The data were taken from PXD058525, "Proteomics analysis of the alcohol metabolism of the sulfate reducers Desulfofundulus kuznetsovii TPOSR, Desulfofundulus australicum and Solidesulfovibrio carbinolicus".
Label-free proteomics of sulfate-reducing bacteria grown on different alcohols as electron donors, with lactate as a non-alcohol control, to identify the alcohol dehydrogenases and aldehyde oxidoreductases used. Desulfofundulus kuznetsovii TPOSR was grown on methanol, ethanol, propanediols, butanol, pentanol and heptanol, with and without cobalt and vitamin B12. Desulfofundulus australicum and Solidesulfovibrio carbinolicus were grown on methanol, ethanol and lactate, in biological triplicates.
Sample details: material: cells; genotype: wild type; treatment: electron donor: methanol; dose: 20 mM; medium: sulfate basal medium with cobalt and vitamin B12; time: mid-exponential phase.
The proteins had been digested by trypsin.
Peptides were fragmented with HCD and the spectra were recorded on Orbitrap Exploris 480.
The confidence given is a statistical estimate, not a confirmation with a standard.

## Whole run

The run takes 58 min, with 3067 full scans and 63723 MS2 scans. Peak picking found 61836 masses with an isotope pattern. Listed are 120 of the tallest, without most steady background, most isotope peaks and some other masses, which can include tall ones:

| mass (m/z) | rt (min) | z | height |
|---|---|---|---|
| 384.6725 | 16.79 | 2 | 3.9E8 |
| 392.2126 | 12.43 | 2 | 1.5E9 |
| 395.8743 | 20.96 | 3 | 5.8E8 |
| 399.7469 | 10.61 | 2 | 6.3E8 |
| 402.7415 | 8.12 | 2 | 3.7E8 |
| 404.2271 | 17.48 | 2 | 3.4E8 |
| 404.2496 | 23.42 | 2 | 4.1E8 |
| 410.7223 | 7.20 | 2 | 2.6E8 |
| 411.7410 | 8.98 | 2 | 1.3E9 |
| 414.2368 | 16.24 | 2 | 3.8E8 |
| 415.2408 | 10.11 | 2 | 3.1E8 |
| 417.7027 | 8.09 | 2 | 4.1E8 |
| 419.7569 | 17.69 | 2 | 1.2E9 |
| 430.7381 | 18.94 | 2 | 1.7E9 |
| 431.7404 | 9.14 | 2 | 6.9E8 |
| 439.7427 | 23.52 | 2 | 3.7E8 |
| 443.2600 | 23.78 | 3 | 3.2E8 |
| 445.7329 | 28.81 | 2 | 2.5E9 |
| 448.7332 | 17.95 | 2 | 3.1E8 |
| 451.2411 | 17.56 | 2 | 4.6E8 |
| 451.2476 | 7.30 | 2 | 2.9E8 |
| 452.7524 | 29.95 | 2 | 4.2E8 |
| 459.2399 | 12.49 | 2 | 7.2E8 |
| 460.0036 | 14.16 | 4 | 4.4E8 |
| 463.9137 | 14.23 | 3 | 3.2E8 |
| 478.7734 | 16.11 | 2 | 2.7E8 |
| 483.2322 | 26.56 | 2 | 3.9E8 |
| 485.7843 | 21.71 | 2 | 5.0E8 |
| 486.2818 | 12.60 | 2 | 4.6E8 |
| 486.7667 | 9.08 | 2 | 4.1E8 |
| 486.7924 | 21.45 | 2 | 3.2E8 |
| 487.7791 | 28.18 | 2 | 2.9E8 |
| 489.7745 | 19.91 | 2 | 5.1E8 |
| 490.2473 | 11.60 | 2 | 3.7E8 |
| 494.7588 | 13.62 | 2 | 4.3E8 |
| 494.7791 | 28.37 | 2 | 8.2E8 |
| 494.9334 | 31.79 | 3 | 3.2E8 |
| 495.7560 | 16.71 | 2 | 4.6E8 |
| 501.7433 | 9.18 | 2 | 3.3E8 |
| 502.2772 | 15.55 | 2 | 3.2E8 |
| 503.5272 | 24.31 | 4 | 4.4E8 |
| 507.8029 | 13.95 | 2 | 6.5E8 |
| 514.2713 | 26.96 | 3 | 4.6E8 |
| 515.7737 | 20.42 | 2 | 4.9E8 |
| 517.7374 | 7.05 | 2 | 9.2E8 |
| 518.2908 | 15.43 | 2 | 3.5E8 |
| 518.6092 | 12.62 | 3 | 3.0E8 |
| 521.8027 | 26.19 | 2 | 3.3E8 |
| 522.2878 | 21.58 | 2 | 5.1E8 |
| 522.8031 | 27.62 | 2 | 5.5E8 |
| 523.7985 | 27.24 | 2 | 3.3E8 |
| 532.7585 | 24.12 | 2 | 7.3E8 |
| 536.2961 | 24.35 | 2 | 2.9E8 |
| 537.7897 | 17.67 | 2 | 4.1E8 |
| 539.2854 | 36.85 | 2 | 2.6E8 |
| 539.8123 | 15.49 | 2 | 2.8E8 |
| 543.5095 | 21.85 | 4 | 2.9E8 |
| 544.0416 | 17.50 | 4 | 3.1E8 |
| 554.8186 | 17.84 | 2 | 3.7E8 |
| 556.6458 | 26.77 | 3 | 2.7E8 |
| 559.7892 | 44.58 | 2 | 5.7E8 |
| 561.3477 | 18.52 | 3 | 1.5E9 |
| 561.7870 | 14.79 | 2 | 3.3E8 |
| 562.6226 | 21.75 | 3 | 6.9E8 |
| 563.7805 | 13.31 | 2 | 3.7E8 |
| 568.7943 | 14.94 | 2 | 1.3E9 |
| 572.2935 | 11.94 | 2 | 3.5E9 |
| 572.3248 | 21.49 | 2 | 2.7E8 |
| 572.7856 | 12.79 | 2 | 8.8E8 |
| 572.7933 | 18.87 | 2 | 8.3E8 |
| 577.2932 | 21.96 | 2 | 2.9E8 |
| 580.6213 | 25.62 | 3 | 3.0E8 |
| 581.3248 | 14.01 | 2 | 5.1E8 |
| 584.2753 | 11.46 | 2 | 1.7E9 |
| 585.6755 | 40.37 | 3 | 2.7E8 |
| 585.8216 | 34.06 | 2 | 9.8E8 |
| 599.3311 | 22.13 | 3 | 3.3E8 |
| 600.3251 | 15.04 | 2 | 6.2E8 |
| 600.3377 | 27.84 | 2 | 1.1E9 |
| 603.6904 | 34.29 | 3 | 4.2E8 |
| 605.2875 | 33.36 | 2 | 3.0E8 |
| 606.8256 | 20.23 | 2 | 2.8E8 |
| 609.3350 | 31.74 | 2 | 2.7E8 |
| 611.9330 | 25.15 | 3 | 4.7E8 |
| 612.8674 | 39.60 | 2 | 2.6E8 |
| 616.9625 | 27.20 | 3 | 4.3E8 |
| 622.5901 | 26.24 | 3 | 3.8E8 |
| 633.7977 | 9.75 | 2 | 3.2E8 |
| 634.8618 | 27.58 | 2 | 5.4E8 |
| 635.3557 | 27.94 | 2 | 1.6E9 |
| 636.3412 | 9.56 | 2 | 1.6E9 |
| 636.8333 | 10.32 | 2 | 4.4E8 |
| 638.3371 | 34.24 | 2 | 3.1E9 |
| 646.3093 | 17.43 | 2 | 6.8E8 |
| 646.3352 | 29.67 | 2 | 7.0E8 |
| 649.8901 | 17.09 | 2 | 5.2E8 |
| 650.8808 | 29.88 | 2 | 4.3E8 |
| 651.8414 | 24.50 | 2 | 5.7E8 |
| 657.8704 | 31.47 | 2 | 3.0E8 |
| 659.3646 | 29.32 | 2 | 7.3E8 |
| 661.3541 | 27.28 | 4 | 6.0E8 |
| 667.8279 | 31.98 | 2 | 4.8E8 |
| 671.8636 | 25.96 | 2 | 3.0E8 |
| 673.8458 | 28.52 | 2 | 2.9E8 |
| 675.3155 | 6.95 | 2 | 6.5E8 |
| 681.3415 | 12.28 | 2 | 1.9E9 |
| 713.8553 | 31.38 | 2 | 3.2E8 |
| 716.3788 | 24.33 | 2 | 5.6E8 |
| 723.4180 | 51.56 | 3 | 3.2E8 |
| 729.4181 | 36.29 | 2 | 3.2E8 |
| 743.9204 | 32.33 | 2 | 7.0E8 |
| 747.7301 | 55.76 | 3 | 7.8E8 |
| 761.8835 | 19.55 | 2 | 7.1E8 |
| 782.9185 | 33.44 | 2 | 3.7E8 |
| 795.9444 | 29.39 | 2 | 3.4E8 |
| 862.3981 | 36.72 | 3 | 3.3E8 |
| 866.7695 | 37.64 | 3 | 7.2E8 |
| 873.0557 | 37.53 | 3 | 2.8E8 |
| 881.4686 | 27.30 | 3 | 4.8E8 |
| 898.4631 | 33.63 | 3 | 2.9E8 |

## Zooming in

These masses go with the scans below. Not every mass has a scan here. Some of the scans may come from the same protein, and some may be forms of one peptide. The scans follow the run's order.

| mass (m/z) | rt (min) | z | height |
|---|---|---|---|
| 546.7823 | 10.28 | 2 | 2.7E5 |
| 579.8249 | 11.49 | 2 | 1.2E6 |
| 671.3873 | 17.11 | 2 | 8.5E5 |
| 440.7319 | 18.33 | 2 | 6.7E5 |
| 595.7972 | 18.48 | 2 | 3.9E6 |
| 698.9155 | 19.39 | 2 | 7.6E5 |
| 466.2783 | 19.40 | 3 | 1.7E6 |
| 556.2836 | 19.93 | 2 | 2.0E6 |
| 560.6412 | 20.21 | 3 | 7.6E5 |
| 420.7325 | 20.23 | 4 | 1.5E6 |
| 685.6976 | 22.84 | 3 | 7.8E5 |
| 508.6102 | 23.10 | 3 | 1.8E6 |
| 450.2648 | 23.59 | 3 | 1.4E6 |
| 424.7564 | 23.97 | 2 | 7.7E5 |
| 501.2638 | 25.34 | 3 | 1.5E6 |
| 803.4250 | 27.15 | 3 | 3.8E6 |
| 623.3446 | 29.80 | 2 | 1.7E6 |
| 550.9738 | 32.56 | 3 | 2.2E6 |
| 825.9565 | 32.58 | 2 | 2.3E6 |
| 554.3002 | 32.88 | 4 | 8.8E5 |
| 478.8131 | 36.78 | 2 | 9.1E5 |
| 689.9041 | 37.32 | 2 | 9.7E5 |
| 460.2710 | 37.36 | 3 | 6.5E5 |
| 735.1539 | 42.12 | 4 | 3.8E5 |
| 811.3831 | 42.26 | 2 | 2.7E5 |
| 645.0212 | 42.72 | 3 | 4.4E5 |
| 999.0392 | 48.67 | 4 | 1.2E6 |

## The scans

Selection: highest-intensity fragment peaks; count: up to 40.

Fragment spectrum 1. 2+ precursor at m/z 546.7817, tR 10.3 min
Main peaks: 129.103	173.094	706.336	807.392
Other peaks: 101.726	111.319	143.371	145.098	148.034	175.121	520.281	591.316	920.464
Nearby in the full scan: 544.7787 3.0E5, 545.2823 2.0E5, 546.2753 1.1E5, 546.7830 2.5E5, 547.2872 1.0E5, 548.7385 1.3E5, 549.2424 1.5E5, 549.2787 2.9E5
Fragment annotation:
| m/z | ion |
|---|---|
| 807.392 | y8 |
| 706.336 | y7 |
| 129.103 | y1-H2O |
| 173.094 | b2 |
| 920.464 | y9 |
| 591.316 | y6 |
| 520.281 | y5 |
| 145.098 | a2 |
Proposed peptide: ATITDATSGQK 99%
Source protein: DNA 3'-5' helicase (recB, A0A4P6HKU4, Solidesulfovibrio carbinolicus)

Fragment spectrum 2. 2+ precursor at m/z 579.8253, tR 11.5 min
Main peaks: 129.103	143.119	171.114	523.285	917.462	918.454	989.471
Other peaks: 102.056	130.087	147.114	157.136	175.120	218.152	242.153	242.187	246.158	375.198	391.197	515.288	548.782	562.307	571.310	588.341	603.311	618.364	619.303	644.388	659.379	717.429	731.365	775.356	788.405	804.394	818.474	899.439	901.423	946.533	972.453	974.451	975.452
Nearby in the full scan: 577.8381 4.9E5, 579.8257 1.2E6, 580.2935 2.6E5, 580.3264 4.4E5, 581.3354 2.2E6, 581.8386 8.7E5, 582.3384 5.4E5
Fragment annotation:
| m/z | ion |
|---|---|
| 129.103 | y1-H2O |
| 917.462 | y8 |
| 523.285 | y9(2+) |
| 788.405 | y7 |
| 571.310 | b5 |
| 147.114 | y1 |
| 659.379 | y6 |
| 899.439 | y8-H2O |
| 218.152 | y2 |
| 130.087 | y1-NH3 |
| 588.341 | y5 |
| 102.056 | imm. E |
| 242.187 | b2 |
Proposed peptide: IKEEALQEAK 99%
Source protein: Uncharacterized protein (SAMN02745219_02499, A0A1M6J456, Desulfofundulus thermosubterraneus)

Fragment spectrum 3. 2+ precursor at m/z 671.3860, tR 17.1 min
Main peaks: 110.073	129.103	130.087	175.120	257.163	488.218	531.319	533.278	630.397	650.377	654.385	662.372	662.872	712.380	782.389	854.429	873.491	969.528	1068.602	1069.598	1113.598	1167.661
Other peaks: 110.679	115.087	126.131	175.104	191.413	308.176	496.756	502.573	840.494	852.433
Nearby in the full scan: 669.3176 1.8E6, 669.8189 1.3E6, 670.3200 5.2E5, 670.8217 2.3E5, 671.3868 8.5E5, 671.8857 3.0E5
Fragment annotation:
| m/z | ion |
|---|---|
| 175.120 | y1 |
| 630.397 | y6 |
| 712.380 | b7 |
| 662.872 | precursor-NH3(2+) |
| 1069.598 | b11 M+1 |
| 1167.661 | b12 |
| 1068.602 | b11 |
| 257.163 | y2-NH3 |
| 662.372 | precursor-H2O(2+) |
| 969.528 | b10 |
| 873.491 | y8 |
| 531.319 | y5 |
Proposed peptide: AGALRQDVTGVVR 90%
Source protein: LysR family transcriptional regulator (C3Y92_19590, A0A4P6HT28, Solidesulfovibrio carbinolicus)

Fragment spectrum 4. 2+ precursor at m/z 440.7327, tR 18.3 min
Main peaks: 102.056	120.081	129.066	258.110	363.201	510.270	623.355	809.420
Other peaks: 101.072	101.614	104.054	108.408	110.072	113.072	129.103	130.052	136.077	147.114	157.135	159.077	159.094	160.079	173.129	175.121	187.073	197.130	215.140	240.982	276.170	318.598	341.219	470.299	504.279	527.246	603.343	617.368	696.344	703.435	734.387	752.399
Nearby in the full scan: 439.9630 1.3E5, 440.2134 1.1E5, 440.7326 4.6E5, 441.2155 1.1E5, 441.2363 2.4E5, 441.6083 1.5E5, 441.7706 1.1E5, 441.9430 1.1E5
Fragment annotation:
| m/z | ion |
|---|---|
| 510.270 | y4 |
| 623.355 | y5 |
| 363.201 | y3 |
| 258.110 | b3 |
| 120.081 | imm. F |
| 129.066 | b2 |
| 102.056 | imm. E |
| 809.420 | y7 |
| 752.399 | y6 |
| 187.073 | internal-GE |
| 175.121 | y1 |
| 101.072 | a2 |
| 734.387 | y6-H2O |
| 276.170 | y2 |
| 159.077 | internal-GE-CO |
Proposed peptide: AGEIFSTR 99%
Source protein: TIGR04372 family glycosyltransferase (C3Y92_20440, A0A4P6HQP8, Solidesulfovibrio carbinolicus)

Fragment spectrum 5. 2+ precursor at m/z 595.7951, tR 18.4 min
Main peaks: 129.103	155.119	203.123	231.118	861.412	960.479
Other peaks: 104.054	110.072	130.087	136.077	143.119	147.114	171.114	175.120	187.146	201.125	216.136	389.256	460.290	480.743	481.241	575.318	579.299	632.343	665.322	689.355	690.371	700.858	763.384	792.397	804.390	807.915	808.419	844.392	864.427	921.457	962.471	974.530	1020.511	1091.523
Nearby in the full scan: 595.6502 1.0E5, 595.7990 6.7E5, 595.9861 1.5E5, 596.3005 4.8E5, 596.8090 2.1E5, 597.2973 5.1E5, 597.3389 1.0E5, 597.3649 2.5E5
Fragment annotation:
| m/z | ion |
|---|---|
| 861.412 | y8 |
| 960.479 | y9 |
| 203.123 | a2 |
| 231.118 | b2 |
| 460.290 | y4 |
| 689.355 | y6 |
| 804.390 | y7 |
| 175.120 | y1 |
| 1091.523 | y10 |
| 480.743 | y9(2+) |
| 104.054 | imm. M |
| 844.392 | y8-NH3 |
| 389.256 | y3 |
| 575.318 | y5 |
Proposed peptide: VMVGDNDATLR 90%
Source protein: LysR family transcriptional regulator (C3Y92_19590, A0A4P6HT28, Solidesulfovibrio carbinolicus)

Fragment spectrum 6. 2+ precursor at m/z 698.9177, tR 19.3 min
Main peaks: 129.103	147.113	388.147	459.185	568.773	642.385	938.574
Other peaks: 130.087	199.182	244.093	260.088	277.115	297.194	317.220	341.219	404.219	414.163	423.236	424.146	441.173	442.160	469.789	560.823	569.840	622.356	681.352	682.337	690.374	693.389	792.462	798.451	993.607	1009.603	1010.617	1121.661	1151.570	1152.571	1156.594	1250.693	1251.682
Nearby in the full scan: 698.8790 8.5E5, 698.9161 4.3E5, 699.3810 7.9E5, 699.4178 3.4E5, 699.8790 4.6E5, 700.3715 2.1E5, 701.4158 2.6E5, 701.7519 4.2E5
Fragment annotation:
| m/z | ion |
|---|---|
| 129.103 | y1-H2O |
| 147.113 | y1 |
| 130.087 | y1-NH3 |
| 1250.693 | b12 |
| 1121.661 | b11 |
| 993.607 | b9 |
| 199.182 | a2 |
| 404.219 | y4 |
Proposed peptide: LILTRPAVEAGEK 90%
Source protein: PhoH-like protein (C3Y92_13200, A0A4P6HPU5, Solidesulfovibrio carbinolicus)

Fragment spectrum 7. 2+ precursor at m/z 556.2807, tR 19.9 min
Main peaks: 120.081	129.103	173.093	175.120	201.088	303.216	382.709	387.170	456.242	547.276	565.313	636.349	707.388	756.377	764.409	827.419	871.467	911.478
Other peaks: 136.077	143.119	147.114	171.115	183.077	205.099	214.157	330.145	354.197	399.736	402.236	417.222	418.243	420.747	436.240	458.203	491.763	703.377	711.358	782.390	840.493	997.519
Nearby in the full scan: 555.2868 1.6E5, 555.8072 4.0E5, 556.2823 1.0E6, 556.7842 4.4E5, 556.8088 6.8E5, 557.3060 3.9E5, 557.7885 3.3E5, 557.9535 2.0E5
Fragment annotation:
| m/z | ion |
|---|---|
| 764.409 | y7 |
| 120.081 | imm. F |
| 303.216 | y2 |
| 636.349 | y5 |
| 456.242 | y8(2+) |
| 547.276 | precursor-H2O(2+) |
| 911.478 | y8 |
| 707.388 | y6 |
| 201.088 | b2 |
| 382.709 | y7(2+) |
| 173.093 | a2 |
| 565.313 | y4 |
| 387.170 | b4-H2O |
| 175.120 | y1 |
| 330.145 | b3-H2O |
| 183.077 | b2-H2O |
| 205.099 | internal-FG |
| 418.243 | y3 |
| 491.763 | y9(2+) |
| 458.203 | b5-H2O |
| 354.197 | y6(2+) |
Proposed peptide: EAFGAAFDKR 99%
Source protein: Alcohol dehydrogenase (C3Y92_01940, A0A4P6HGJ9, Solidesulfovibrio carbinolicus)

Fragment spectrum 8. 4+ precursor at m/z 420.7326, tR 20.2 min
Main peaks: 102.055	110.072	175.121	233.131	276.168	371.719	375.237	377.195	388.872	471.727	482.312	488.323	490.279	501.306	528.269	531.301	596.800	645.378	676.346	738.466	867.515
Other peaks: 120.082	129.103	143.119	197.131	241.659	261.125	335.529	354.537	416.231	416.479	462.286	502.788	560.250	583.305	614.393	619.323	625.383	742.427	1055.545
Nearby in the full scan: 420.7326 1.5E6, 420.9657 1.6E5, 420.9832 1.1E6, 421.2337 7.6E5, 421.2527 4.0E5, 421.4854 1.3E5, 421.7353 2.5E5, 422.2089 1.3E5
Fragment annotation:
| m/z | ion |
|---|---|
| 110.072 | imm. H |
| 375.237 | y3 |
| 377.195 | b3 |
| 471.727 | b8(2+) |
| 488.323 | y4 |
| 490.279 | b4 |
| 531.301 | y9(2+) |
| 102.055 | imm. E |
| 276.168 | y2 |
| 175.121 | y1 |
| 528.269 | b9(2+) |
| 596.800 | b10(2+) |
| 738.466 | y6 |
| 867.515 | y7 |
| 676.346 | b6 |
| 354.537 | y9(3+) |
| 625.383 | y5 |
| 416.479 | precursor-NH3(4+) |
| 462.286 | a4 |
| 502.788 | y8(2+) |
| 335.529 | y8(3+) |
| 1055.545 | b9 |
| 416.231 | precursor-H2O(4+) |
| 619.323 | b5 |
Proposed peptide: RYGLEGHELHLVTR 99%
Source protein: TIGR04372 family glycosyltransferase (C3Y92_20440, A0A4P6HQP8, Solidesulfovibrio carbinolicus)

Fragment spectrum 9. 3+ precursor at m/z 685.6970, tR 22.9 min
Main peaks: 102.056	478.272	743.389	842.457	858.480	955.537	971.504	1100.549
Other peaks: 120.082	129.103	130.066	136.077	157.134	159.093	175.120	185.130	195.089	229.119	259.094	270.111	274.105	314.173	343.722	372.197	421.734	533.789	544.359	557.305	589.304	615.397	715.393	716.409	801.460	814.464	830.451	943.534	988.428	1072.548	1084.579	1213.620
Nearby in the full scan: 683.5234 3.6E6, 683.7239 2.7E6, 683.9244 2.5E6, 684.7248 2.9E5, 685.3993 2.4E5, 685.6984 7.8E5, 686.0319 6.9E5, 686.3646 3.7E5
Fragment annotation:
| m/z | ion |
|---|---|
| 478.272 | y9(2+) |
| 955.537 | y9 |
| 743.389 | b6 |
| 1100.549 | b9 |
| 971.504 | b8 |
| 102.056 | imm. E |
| 842.457 | b7 |
| 858.480 | y8 |
| 557.305 | b5 |
| 1084.579 | y10 |
| 175.120 | y1 |
| 159.093 | imm. W |
| 533.789 | y10-H2O(2+) |
| 1213.620 | y11 |
| 801.460 | y7 |
| 1072.548 | a9 |
| 814.464 | a7 |
| 544.359 | y4 |
| 715.393 | a6 |
| 372.197 | b6(2+) |
| 421.734 | b7(2+) |
| 270.111 | internal-PGD |
| 259.094 | internal-EE |
| 343.722 | y6(2+) |
| 615.397 | y5 |
| 229.119 | internal-VE |
Proposed peptide: RLEGTWVEEPGDAALQKR 99%
Source protein: TIGR04372 family glycosyltransferase (C3Y92_20440, A0A4P6HQP8, Solidesulfovibrio carbinolicus)
Probable second peptide in the scan: ALEILNKNDAIR/2 at m/z 685.40, with b2 185.130, b3 314.173, y6 716.409, y7 830.451, y8 943.534

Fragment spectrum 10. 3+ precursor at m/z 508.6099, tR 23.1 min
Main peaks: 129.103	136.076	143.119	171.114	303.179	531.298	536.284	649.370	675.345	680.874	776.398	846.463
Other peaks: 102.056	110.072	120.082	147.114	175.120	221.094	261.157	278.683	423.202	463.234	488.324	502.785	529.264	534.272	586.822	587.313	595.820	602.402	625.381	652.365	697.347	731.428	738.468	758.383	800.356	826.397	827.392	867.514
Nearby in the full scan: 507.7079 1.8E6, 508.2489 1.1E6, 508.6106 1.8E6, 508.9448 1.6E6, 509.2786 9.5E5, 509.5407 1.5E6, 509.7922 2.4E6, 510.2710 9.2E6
Against scan 8, this peptide measures about 156.09 Da lighter. Shared peaks include that scan's y1, y4, y5, y6, y7, y8(2+) and y9(2+).
Fragment annotation:
| m/z | ion |
|---|---|
| 136.076 | imm. Y |
| 680.874 | y12(2+) |
| 531.298 | y9(2+) |
| 675.345 | b12(2+) |
| 595.820 | y10(2+) |
| 110.072 | imm. H |
| 102.056 | imm. E |
| 175.120 | y1 |
| 625.381 | y5 |
| 488.324 | y4 |
| 867.514 | y7 |
| 738.468 | y6 |
| 221.094 | b2 |
| 502.785 | y8(2+) |
| 652.365 | y11(2+) |
| 586.822 | y10-H2O(2+) |
| 587.313 | y10-NH3(2+) |
Proposed peptide: YGLEGHELHLVTR 99%
Source protein: TIGR04372 family glycosyltransferase (C3Y92_20440, A0A4P6HQP8, Solidesulfovibrio carbinolicus)
Probable second peptide in the scan: DGKIDPAEYAAMGGK/3 at m/z 508.25, with y1 147.114, y3 261.157, y5 463.234, b5 529.264, y6 534.272, b8 826.397

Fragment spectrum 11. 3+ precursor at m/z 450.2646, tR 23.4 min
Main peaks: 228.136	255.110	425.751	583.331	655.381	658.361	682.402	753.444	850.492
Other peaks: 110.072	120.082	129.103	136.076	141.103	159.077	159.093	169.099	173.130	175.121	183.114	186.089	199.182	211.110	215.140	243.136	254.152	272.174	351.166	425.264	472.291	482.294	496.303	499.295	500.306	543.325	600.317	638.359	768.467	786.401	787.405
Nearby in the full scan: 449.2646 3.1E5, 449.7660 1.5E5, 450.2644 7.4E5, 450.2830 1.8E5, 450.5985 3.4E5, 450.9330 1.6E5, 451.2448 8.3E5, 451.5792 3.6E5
Fragment annotation:
| m/z | ion |
|---|---|
| 850.492 | y8 |
| 425.751 | y8(2+) |
| 583.331 | y5 |
| 682.402 | y6 |
| 753.444 | y7 |
| 228.136 | b2 |
| 169.099 | internal-PA |
| 186.089 | internal-NA |
| 175.121 | y1 |
| 141.103 | internal-PA-CO |
| 211.110 | b2-NH3 |
| 499.295 | b5 |
| 159.077 | internal-AS |
| 496.303 | y4 |
| 482.294 | y9(2+) |
| 110.072 | imm. H |
| 425.264 | y3 |
Proposed peptide: LNASLPAVSAHIR 99%
Source protein: LysR family transcriptional regulator (C3Y92_19590, A0A4P6HT28, Solidesulfovibrio carbinolicus)

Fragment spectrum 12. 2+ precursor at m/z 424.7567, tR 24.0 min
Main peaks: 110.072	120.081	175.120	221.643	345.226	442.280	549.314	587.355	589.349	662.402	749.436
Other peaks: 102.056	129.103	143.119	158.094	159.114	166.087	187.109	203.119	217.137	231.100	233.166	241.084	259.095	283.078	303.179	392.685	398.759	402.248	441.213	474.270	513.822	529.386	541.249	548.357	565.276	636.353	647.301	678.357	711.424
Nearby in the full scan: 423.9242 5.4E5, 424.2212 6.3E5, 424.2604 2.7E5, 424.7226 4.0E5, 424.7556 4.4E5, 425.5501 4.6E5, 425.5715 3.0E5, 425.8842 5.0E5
Fragment annotation:
| m/z | ion |
|---|---|
| 120.081 | imm. F |
| 749.436 | y6 |
| 549.314 | y4 |
| 175.120 | y1 |
| 662.402 | y5 |
| 402.248 | y3 |
| 187.109 | b2 |
| 159.114 | a2 |
| 158.094 | y1-NH3 |
| 303.179 | y2 |
Proposed peptide: VSLFVQR 98%
Source protein: TIGR04372 family glycosyltransferase (C3Y92_20440, A0A4P6HQP8, Solidesulfovibrio carbinolicus)

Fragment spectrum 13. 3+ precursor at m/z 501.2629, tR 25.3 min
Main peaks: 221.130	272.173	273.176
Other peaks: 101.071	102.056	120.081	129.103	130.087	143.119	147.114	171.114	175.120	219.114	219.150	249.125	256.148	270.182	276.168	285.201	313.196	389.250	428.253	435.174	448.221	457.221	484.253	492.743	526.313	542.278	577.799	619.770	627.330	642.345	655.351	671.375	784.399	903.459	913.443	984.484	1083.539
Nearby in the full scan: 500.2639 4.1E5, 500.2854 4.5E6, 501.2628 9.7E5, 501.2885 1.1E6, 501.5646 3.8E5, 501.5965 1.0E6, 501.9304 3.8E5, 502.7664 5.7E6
Fragment annotation:
| m/z | ion |
|---|---|
| 221.130 | a2 |
| 984.484 | y8 |
| 120.081 | imm. F |
| 249.125 | b2 |
| 175.120 | y1 |
| 913.443 | y7 |
| 492.743 | y8(2+) |
| 542.278 | y9(2+) |
| 784.399 | y6 |
| 577.799 | y10(2+) |
| 655.351 | y5 |
| 526.313 | y4 |
| 627.330 | y11(2+) |
| 1083.539 | y9 |
| 457.221 | y7(2+) |
| 276.168 | y2 |
| 448.221 | y7-H2O(2+) |
| 270.182 | internal-VAV |
| 389.250 | y3 |
| 102.056 | imm. E |
Proposed peptide: TFVAVAEEEHLTR 99%
Source protein: LysR family transcriptional regulator (C3Y92_19590, A0A4P6HT28, Solidesulfovibrio carbinolicus)

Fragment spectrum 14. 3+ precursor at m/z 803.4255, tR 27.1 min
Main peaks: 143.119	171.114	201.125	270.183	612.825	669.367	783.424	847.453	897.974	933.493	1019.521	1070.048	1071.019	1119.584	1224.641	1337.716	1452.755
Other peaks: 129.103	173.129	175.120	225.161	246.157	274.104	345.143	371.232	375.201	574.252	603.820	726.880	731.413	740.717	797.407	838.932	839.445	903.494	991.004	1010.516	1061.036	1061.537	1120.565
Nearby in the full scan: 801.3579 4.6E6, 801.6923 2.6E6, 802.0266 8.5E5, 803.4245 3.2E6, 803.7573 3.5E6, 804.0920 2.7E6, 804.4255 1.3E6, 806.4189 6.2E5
Fragment annotation:
| m/z | ion |
|---|---|
| 1224.641 | y12 |
| 171.114 | b2 |
| 1070.048 | y21(2+) |
| 143.119 | a2 |
| 1019.521 | y20(2+) |
| 897.974 | y17(2+) |
| 612.825 | y12(2+) |
| 933.493 | y18(2+) |
| 1119.584 | y22(2+) |
| 270.183 | b3 |
| 669.367 | y13(2+) |
| 201.125 | internal-VT |
| 1452.755 | y14 |
| 783.424 | y15(2+) |
| 847.453 | y16(2+) |
| 1337.716 | y13 |
| 1061.537 | y21-NH3(2+) |
| 726.880 | y14(2+) |
| 903.494 | y9 |
| 991.004 | y19(2+) |
| 731.413 | y7 |
| 246.157 | y2 |
| 173.129 | internal-VT-CO |
| 274.104 | internal-TGD |
| 838.932 | y16-NH3(2+) |
| 175.120 | y1 |
| 1061.036 | y21-H2O(2+) |
| 371.232 | b4 |
| 345.143 | internal-TGDA |
| 375.201 | y3 |
| 1010.516 | y20-H2O(2+) |
| 603.820 | y12-H2O(2+) |
Proposed peptide: AVVTGDATQIDLPSHTASGLVEAR 99%
Source protein: PhoH-like protein (C3Y92_13200, A0A4P6HPU5, Solidesulfovibrio carbinolicus)

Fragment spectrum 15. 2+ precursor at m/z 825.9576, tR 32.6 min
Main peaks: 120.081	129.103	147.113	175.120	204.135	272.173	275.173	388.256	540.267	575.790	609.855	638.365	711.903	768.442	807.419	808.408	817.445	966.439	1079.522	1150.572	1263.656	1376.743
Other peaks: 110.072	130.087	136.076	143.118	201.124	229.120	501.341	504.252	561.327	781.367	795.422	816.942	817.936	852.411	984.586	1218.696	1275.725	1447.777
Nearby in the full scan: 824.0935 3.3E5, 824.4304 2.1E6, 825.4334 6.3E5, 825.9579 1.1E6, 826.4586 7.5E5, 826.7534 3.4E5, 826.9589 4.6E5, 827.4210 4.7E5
Fragment annotation:
| m/z | ion |
|---|---|
| 275.173 | y3 |
| 1263.656 | b12 |
| 1150.572 | b11 |
| 204.135 | y2 |
| 638.365 | y13(2+) |
| 575.790 | b11(2+) |
| 129.103 | y1-H2O |
| 711.903 | y14(2+) |
| 388.256 | y4 |
| 609.855 | y12(2+) |
| 147.113 | y1 |
| 120.081 | imm. F |
| 1376.743 | b13 |
| 540.267 | b10(2+) |
| 966.439 | b9 |
| 1079.522 | b10 |
| 817.445 | precursor-NH3(2+) |
| 768.442 | y15(2+) |
| 984.586 | y10 |
| 1447.777 | b14 |
| 561.327 | y11(2+) |
| 781.367 | b7 |
| 1218.696 | y12 |
| 229.120 | b2 |
| 130.087 | y1-NH3 |
| 816.942 | precursor-H2O(2+) |
| 201.124 | a2 |
| 110.072 | imm. H |
| 1275.725 | y13 |
| 852.411 | b8 |
| 501.341 | y5 |
Proposed peptide: DLFGPHNANIALIAGK 99%
Source protein: PhoH-like protein (C3Y92_13200, A0A4P6HPU5, Solidesulfovibrio carbinolicus)

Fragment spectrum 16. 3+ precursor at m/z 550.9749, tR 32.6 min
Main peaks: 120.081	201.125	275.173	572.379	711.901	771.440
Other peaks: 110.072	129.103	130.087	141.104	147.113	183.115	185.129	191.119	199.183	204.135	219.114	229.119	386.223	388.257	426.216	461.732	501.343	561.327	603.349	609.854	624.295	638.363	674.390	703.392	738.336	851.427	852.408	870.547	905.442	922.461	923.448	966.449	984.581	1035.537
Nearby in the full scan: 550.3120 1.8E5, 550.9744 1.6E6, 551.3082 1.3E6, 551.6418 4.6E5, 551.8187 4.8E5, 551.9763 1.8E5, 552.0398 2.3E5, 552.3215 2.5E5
The same neutral mass as scan 15, at another charge and at about the same time. The peaks in common include scan 15's y3, y4, y5, y10, y11(2+), y12(2+), y13(2+) and y14(2+).
Fragment annotation:
| m/z | ion |
|---|---|
| 201.125 | a2 |
| 120.081 | imm. F |
| 275.173 | y3 |
| 711.901 | y14(2+) |
| 572.379 | y6 |
| 204.135 | y2 |
| 229.119 | b2 |
| 388.257 | y4 |
| 501.343 | y5 |
| 966.449 | b9 |
| 638.363 | y13(2+) |
| 129.103 | y1-H2O |
| 984.581 | y10 |
| 609.854 | y12(2+) |
| 147.113 | y1 |
| 852.408 | b8 |
| 703.392 | y14-NH3(2+) |
| 110.072 | imm. H |
| 870.547 | y9 |
| 561.327 | y11(2+) |
| 185.129 | internal-IA |
| 130.087 | y1-NH3 |
Proposed peptide: DLFGPHNANIALIAGK 99%
Source protein: PhoH-like protein (C3Y92_13200, A0A4P6HPU5, Solidesulfovibrio carbinolicus)

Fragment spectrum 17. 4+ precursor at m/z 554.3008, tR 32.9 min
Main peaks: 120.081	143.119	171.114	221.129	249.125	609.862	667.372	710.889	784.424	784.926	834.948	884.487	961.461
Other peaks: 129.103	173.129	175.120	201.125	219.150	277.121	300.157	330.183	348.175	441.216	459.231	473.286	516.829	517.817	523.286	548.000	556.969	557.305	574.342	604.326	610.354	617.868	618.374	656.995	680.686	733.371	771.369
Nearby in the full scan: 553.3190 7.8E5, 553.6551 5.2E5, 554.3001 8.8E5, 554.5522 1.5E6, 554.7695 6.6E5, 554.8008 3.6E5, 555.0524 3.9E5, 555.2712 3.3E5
Fragment annotation:
| m/z | ion |
|---|---|
| 120.081 | imm. F |
| 834.948 | y15(2+) |
| 143.119 | a2 |
| 710.889 | y13(2+) |
| 784.926 | y14(2+) M+1 |
| 784.424 | y14(2+) |
| 171.114 | b2 |
| 221.129 | internal-TF-CO |
| 609.862 | y11(2+) |
| 884.487 | y16(2+) |
| 249.125 | internal-TF |
| 667.372 | y12(2+) |
| 277.121 | internal-EF |
| 516.829 | y9(2+) |
| 574.342 | y10(2+) |
| 201.125 | internal-VT |
| 557.305 | y15(3+) M+1 |
| 523.286 | y14(3+) |
| 175.120 | y1 |
| 680.686 | b19(3+) |
| 300.157 | b3 |
| 173.129 | internal-VT-CO |
| 556.969 | y15(3+) |
Proposed peptide: GIEFVTFSDADVVRHPLVGR 99%
Source protein: PhoH-like protein (C3Y92_13200, A0A4P6HPU5, Solidesulfovibrio carbinolicus)

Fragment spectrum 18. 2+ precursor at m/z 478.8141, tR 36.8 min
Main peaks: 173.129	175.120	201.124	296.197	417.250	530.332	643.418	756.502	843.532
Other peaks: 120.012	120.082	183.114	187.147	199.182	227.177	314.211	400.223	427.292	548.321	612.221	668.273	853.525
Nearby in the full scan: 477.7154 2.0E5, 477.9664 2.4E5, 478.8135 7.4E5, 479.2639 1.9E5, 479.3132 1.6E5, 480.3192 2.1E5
Fragment annotation:
| m/z | ion |
|---|---|
| 530.332 | y4 |
| 643.418 | y5 |
| 843.532 | y7 |
| 756.502 | y6 |
| 417.250 | y3 |
| 201.124 | b2 |
| 173.129 | a2 |
| 296.197 | b3-H2O |
| 175.120 | y1 |
| 314.211 | b3 |
| 199.182 | internal-LL-CO |
| 227.177 | internal-LL |
| 400.223 | y3-NH3 |
| 427.292 | b4 |
| 183.114 | b2-H2O |
Proposed peptide: LSLLLLER 99%
Source protein: TIGR04372 family glycosyltransferase (C3Y92_20440, A0A4P6HQP8, Solidesulfovibrio carbinolicus)

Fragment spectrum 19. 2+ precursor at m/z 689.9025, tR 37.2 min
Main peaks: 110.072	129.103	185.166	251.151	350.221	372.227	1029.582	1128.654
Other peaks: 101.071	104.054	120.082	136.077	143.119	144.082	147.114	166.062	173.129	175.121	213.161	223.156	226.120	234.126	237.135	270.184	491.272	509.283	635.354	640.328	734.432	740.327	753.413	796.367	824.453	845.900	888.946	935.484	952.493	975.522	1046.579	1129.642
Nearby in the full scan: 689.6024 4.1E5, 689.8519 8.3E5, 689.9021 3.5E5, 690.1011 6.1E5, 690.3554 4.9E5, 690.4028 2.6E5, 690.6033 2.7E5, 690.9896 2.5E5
Fragment annotation:
| m/z | ion |
|---|---|
| 1029.582 | y9 |
| 251.151 | b2 |
| 350.221 | b3 |
| 110.072 | imm. H |
| 1128.654 | y10 |
| 175.121 | y1 |
| 237.135 | internal-HV |
| 223.156 | a2 |
| 104.054 | imm. M |
Proposed peptide: LHVPEILAVMTR 90%
Source protein: LysR family transcriptional regulator (C3Y92_19590, A0A4P6HT28, Solidesulfovibrio carbinolicus)

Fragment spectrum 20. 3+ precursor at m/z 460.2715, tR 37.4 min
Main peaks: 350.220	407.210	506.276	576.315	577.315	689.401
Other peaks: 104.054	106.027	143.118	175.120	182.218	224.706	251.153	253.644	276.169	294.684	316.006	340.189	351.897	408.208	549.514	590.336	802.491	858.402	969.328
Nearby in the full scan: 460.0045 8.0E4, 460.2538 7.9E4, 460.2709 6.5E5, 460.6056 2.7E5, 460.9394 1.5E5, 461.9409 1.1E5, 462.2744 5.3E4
The same neutral mass as scan 19, in a different charge state and at about the same time. Shared peaks include scan 19's b2, b3 and y1.
Fragment annotation:
| m/z | ion |
|---|---|
| 577.315 | y5 |
| 506.276 | y4 |
| 689.401 | b6 |
| 350.220 | b3 |
| 407.210 | y3 |
| 576.315 | b5 |
| 251.153 | b2 |
| 175.120 | y1 |
| 340.189 | internal-PEI |
| 802.491 | b7 |
| 276.169 | y2 |
| 253.644 | y4(2+) |
| 104.054 | imm. M |
Proposed peptide: LHVPEILAVMTR 99%
Source protein: LysR family transcriptional regulator (C3Y92_19590, A0A4P6HT28, Solidesulfovibrio carbinolicus)

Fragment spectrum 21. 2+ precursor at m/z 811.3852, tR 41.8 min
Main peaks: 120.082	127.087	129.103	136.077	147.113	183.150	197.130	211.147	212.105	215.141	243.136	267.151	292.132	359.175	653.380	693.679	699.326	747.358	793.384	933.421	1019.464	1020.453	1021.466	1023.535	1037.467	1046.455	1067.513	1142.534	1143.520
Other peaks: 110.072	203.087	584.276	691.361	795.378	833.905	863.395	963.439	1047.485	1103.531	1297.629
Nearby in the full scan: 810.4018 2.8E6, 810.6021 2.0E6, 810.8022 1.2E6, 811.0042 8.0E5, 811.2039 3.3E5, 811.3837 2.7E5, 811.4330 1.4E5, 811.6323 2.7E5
Fragment annotation: no ion series assigned
Proposed peptide: unknown

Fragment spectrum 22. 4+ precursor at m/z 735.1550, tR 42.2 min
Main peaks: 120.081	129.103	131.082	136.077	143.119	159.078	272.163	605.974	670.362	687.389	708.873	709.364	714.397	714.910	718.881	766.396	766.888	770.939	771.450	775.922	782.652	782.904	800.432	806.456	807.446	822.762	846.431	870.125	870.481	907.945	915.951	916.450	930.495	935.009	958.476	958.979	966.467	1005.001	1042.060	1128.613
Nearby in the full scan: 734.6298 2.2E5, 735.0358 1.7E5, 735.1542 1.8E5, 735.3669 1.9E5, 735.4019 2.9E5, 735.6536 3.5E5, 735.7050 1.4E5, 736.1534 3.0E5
Fragment annotation:
| m/z | ion |
|---|---|
| 800.432 | y7 |
| 806.456 | y15(2+) |
| 136.077 | imm. Y |
| 687.389 | b6 |
| 935.009 | y17(2+) |
| 1042.060 | y19(2+) |
| 870.481 | y16(2+) |
| 714.397 | y13(2+) |
| 272.163 | internal-ALS |
| 670.362 | b19(3+) |
| 1128.613 | y10 |
| 770.939 | y14(2+) |
Proposed peptide: QGKPIYPADVEQALSVLAKEPEASLQR 90%
Source protein: PhoH-like protein (C3Y92_13200, A0A4P6HPU5, Solidesulfovibrio carbinolicus)

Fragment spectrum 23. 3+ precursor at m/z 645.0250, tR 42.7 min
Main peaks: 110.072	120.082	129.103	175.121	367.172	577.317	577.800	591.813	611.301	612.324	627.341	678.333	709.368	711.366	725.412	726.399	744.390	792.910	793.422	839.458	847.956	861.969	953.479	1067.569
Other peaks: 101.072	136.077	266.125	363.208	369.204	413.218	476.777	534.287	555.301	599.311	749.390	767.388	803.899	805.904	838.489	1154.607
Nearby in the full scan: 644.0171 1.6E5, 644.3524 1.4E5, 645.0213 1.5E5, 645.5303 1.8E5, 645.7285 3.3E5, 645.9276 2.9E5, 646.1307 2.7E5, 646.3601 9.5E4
Fragment annotation:
| m/z | ion |
|---|---|
| 612.324 | y6 |
| 725.412 | y7 |
| 120.082 | imm. F |
| 175.121 | y1 |
| 110.072 | imm. H |
| 101.072 | imm. Q |
| 369.204 | y3 |
| 838.489 | y8 |
| 363.208 | y7(2+) |
| 555.301 | y5 |
Proposed peptide: AAPPGDPFLTQLLGSVGHR 85%
Source protein: DNA 3'-5' helicase (recB, A0A4P6HKU4, Solidesulfovibrio carbinolicus)

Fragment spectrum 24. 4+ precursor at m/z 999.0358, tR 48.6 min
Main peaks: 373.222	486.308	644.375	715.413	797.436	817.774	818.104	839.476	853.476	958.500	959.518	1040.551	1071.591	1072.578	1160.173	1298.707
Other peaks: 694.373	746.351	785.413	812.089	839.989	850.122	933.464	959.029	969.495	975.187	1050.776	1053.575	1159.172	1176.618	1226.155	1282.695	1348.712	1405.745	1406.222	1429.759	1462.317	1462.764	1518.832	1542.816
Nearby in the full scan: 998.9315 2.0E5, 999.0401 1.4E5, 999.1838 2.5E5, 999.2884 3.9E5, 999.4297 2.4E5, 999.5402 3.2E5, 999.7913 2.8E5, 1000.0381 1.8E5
Fragment annotation:
| m/z | ion |
|---|---|
| 373.222 | y3 |
| 1071.591 | y10 |
| 958.500 | y9 |
| 644.375 | y6 |
| 715.413 | y7 |
| 486.308 | y4 |
| 1053.575 | y10-H2O |
| 1406.222 | y27-H2O(2+) |
Proposed peptide: KFADILKNHPVTGQGLPNYGTNVLMNVINEAGTLPTR 60%
Source protein: Aldehyde ferredoxin oxidoreductase (GFC01_00320, A0A6N7IN37, Desulfofundulus thermobenzoicus), if the peptide is right

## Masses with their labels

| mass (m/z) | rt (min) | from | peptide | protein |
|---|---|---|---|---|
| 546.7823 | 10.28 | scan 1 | ATITDATSGQK | recB |
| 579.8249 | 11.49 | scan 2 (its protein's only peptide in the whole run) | IKEEALQEAK | Uncharacterized protein (A0A1M6J456) (rests on one peptide) |
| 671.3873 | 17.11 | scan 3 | AGALRQDVTGVVR | LysR family transcriptional regulator (A0A4P6HT28) |
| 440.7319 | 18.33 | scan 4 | AGEIFSTR | TIGR04372 family glycosyltransferase (A0A4P6HQP8) |
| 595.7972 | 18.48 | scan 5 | VMVGDNDATLR | LysR family transcriptional regulator (A0A4P6HT28) |
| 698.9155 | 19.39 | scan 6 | LILTRPAVEAGEK | PhoH-like protein (A0A4P6HPU5) |
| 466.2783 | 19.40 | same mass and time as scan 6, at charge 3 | LILTRPAVEAGEK | PhoH-like protein (A0A4P6HPU5) |
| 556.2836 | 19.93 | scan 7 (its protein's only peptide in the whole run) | EAFGAAFDKR | Alcohol dehydrogenase (A0A4P6HGJ9) (rests on one peptide) |
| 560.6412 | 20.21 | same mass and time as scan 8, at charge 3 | RYGLEGHELHLVTR | TIGR04372 family glycosyltransferase (A0A4P6HQP8) |
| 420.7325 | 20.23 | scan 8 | RYGLEGHELHLVTR | TIGR04372 family glycosyltransferase (A0A4P6HQP8) |
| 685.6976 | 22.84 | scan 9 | RLEGTWVEEPGDAALQKR | TIGR04372 family glycosyltransferase (A0A4P6HQP8) |
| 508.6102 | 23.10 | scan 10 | YGLEGHELHLVTR | TIGR04372 family glycosyltransferase (A0A4P6HQP8) |
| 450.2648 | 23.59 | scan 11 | LNASLPAVSAHIR | LysR family transcriptional regulator (A0A4P6HT28) |
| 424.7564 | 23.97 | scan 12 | VSLFVQR | TIGR04372 family glycosyltransferase (A0A4P6HQP8) |
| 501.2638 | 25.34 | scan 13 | TFVAVAEEEHLTR | LysR family transcriptional regulator (A0A4P6HT28) |
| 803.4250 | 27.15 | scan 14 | AVVTGDATQIDLPSHTASGLVEAR | PhoH-like protein (A0A4P6HPU5) |
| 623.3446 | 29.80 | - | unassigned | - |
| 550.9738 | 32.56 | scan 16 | DLFGPHNANIALIAGK | PhoH-like protein (A0A4P6HPU5) |
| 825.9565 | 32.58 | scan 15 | DLFGPHNANIALIAGK | PhoH-like protein (A0A4P6HPU5) |
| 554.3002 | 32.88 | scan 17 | GIEFVTFSDADVVRHPLVGR | PhoH-like protein (A0A4P6HPU5) |
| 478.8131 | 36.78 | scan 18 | LSLLLLER | TIGR04372 family glycosyltransferase (A0A4P6HQP8) |
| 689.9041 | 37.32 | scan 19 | LHVPEILAVMTR | LysR family transcriptional regulator (A0A4P6HT28) |
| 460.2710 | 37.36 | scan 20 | LHVPEILAVMTR | LysR family transcriptional regulator (A0A4P6HT28) |
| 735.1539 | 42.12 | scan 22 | QGKPIYPADVEQALSVLAKEPEASLQR | PhoH-like protein (A0A4P6HPU5) |
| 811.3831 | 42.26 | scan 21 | unassigned | - |
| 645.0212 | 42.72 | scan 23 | AAPPGDPFLTQLLGSVGHR | recB |
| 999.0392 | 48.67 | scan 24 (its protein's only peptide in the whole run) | KFADILKNHPVTGQGLPNYGTNVLMNVINEAGTLPTR (uncertain) | Aldehyde ferredoxin oxidoreductase (A0A6N7IN37), if the peptide is right (rests on one peptide) |

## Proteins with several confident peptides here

- Scans 1 and 23: 2 peptides of DNA 3'-5' helicase (recB, A0A4P6HKU4, Solidesulfovibrio carbinolicus). These scans cover residues 222-240 and 675-685 of its 1332 residues.
- Scans 3, 5, 11, 13, 19 and 20: 5 peptides of LysR family transcriptional regulator (C3Y92_19590, A0A4P6HT28, Solidesulfovibrio carbinolicus). These scans cover residues 8-20, 25-37, 82-94, 104-115 and 219-229 of its 299 residues.
- Scans 4, 8, 9, 10, 12 and 18: 6 peptides of TIGR04372 family glycosyltransferase (C3Y92_20440, A0A4P6HQP8, Solidesulfovibrio carbinolicus). These scans cover residues 32-39, 109-115, 156-163, 225-238 and 468-485 of its 526 residues.
- Scans 6, 14, 15, 16, 17 and 22: 5 peptides of PhoH-like protein (C3Y92_13200, A0A4P6HPU5, Solidesulfovibrio carbinolicus). These scans cover residues 21-36, 74-100, 165-177, 262-285 and 293-312 of its 324 residues.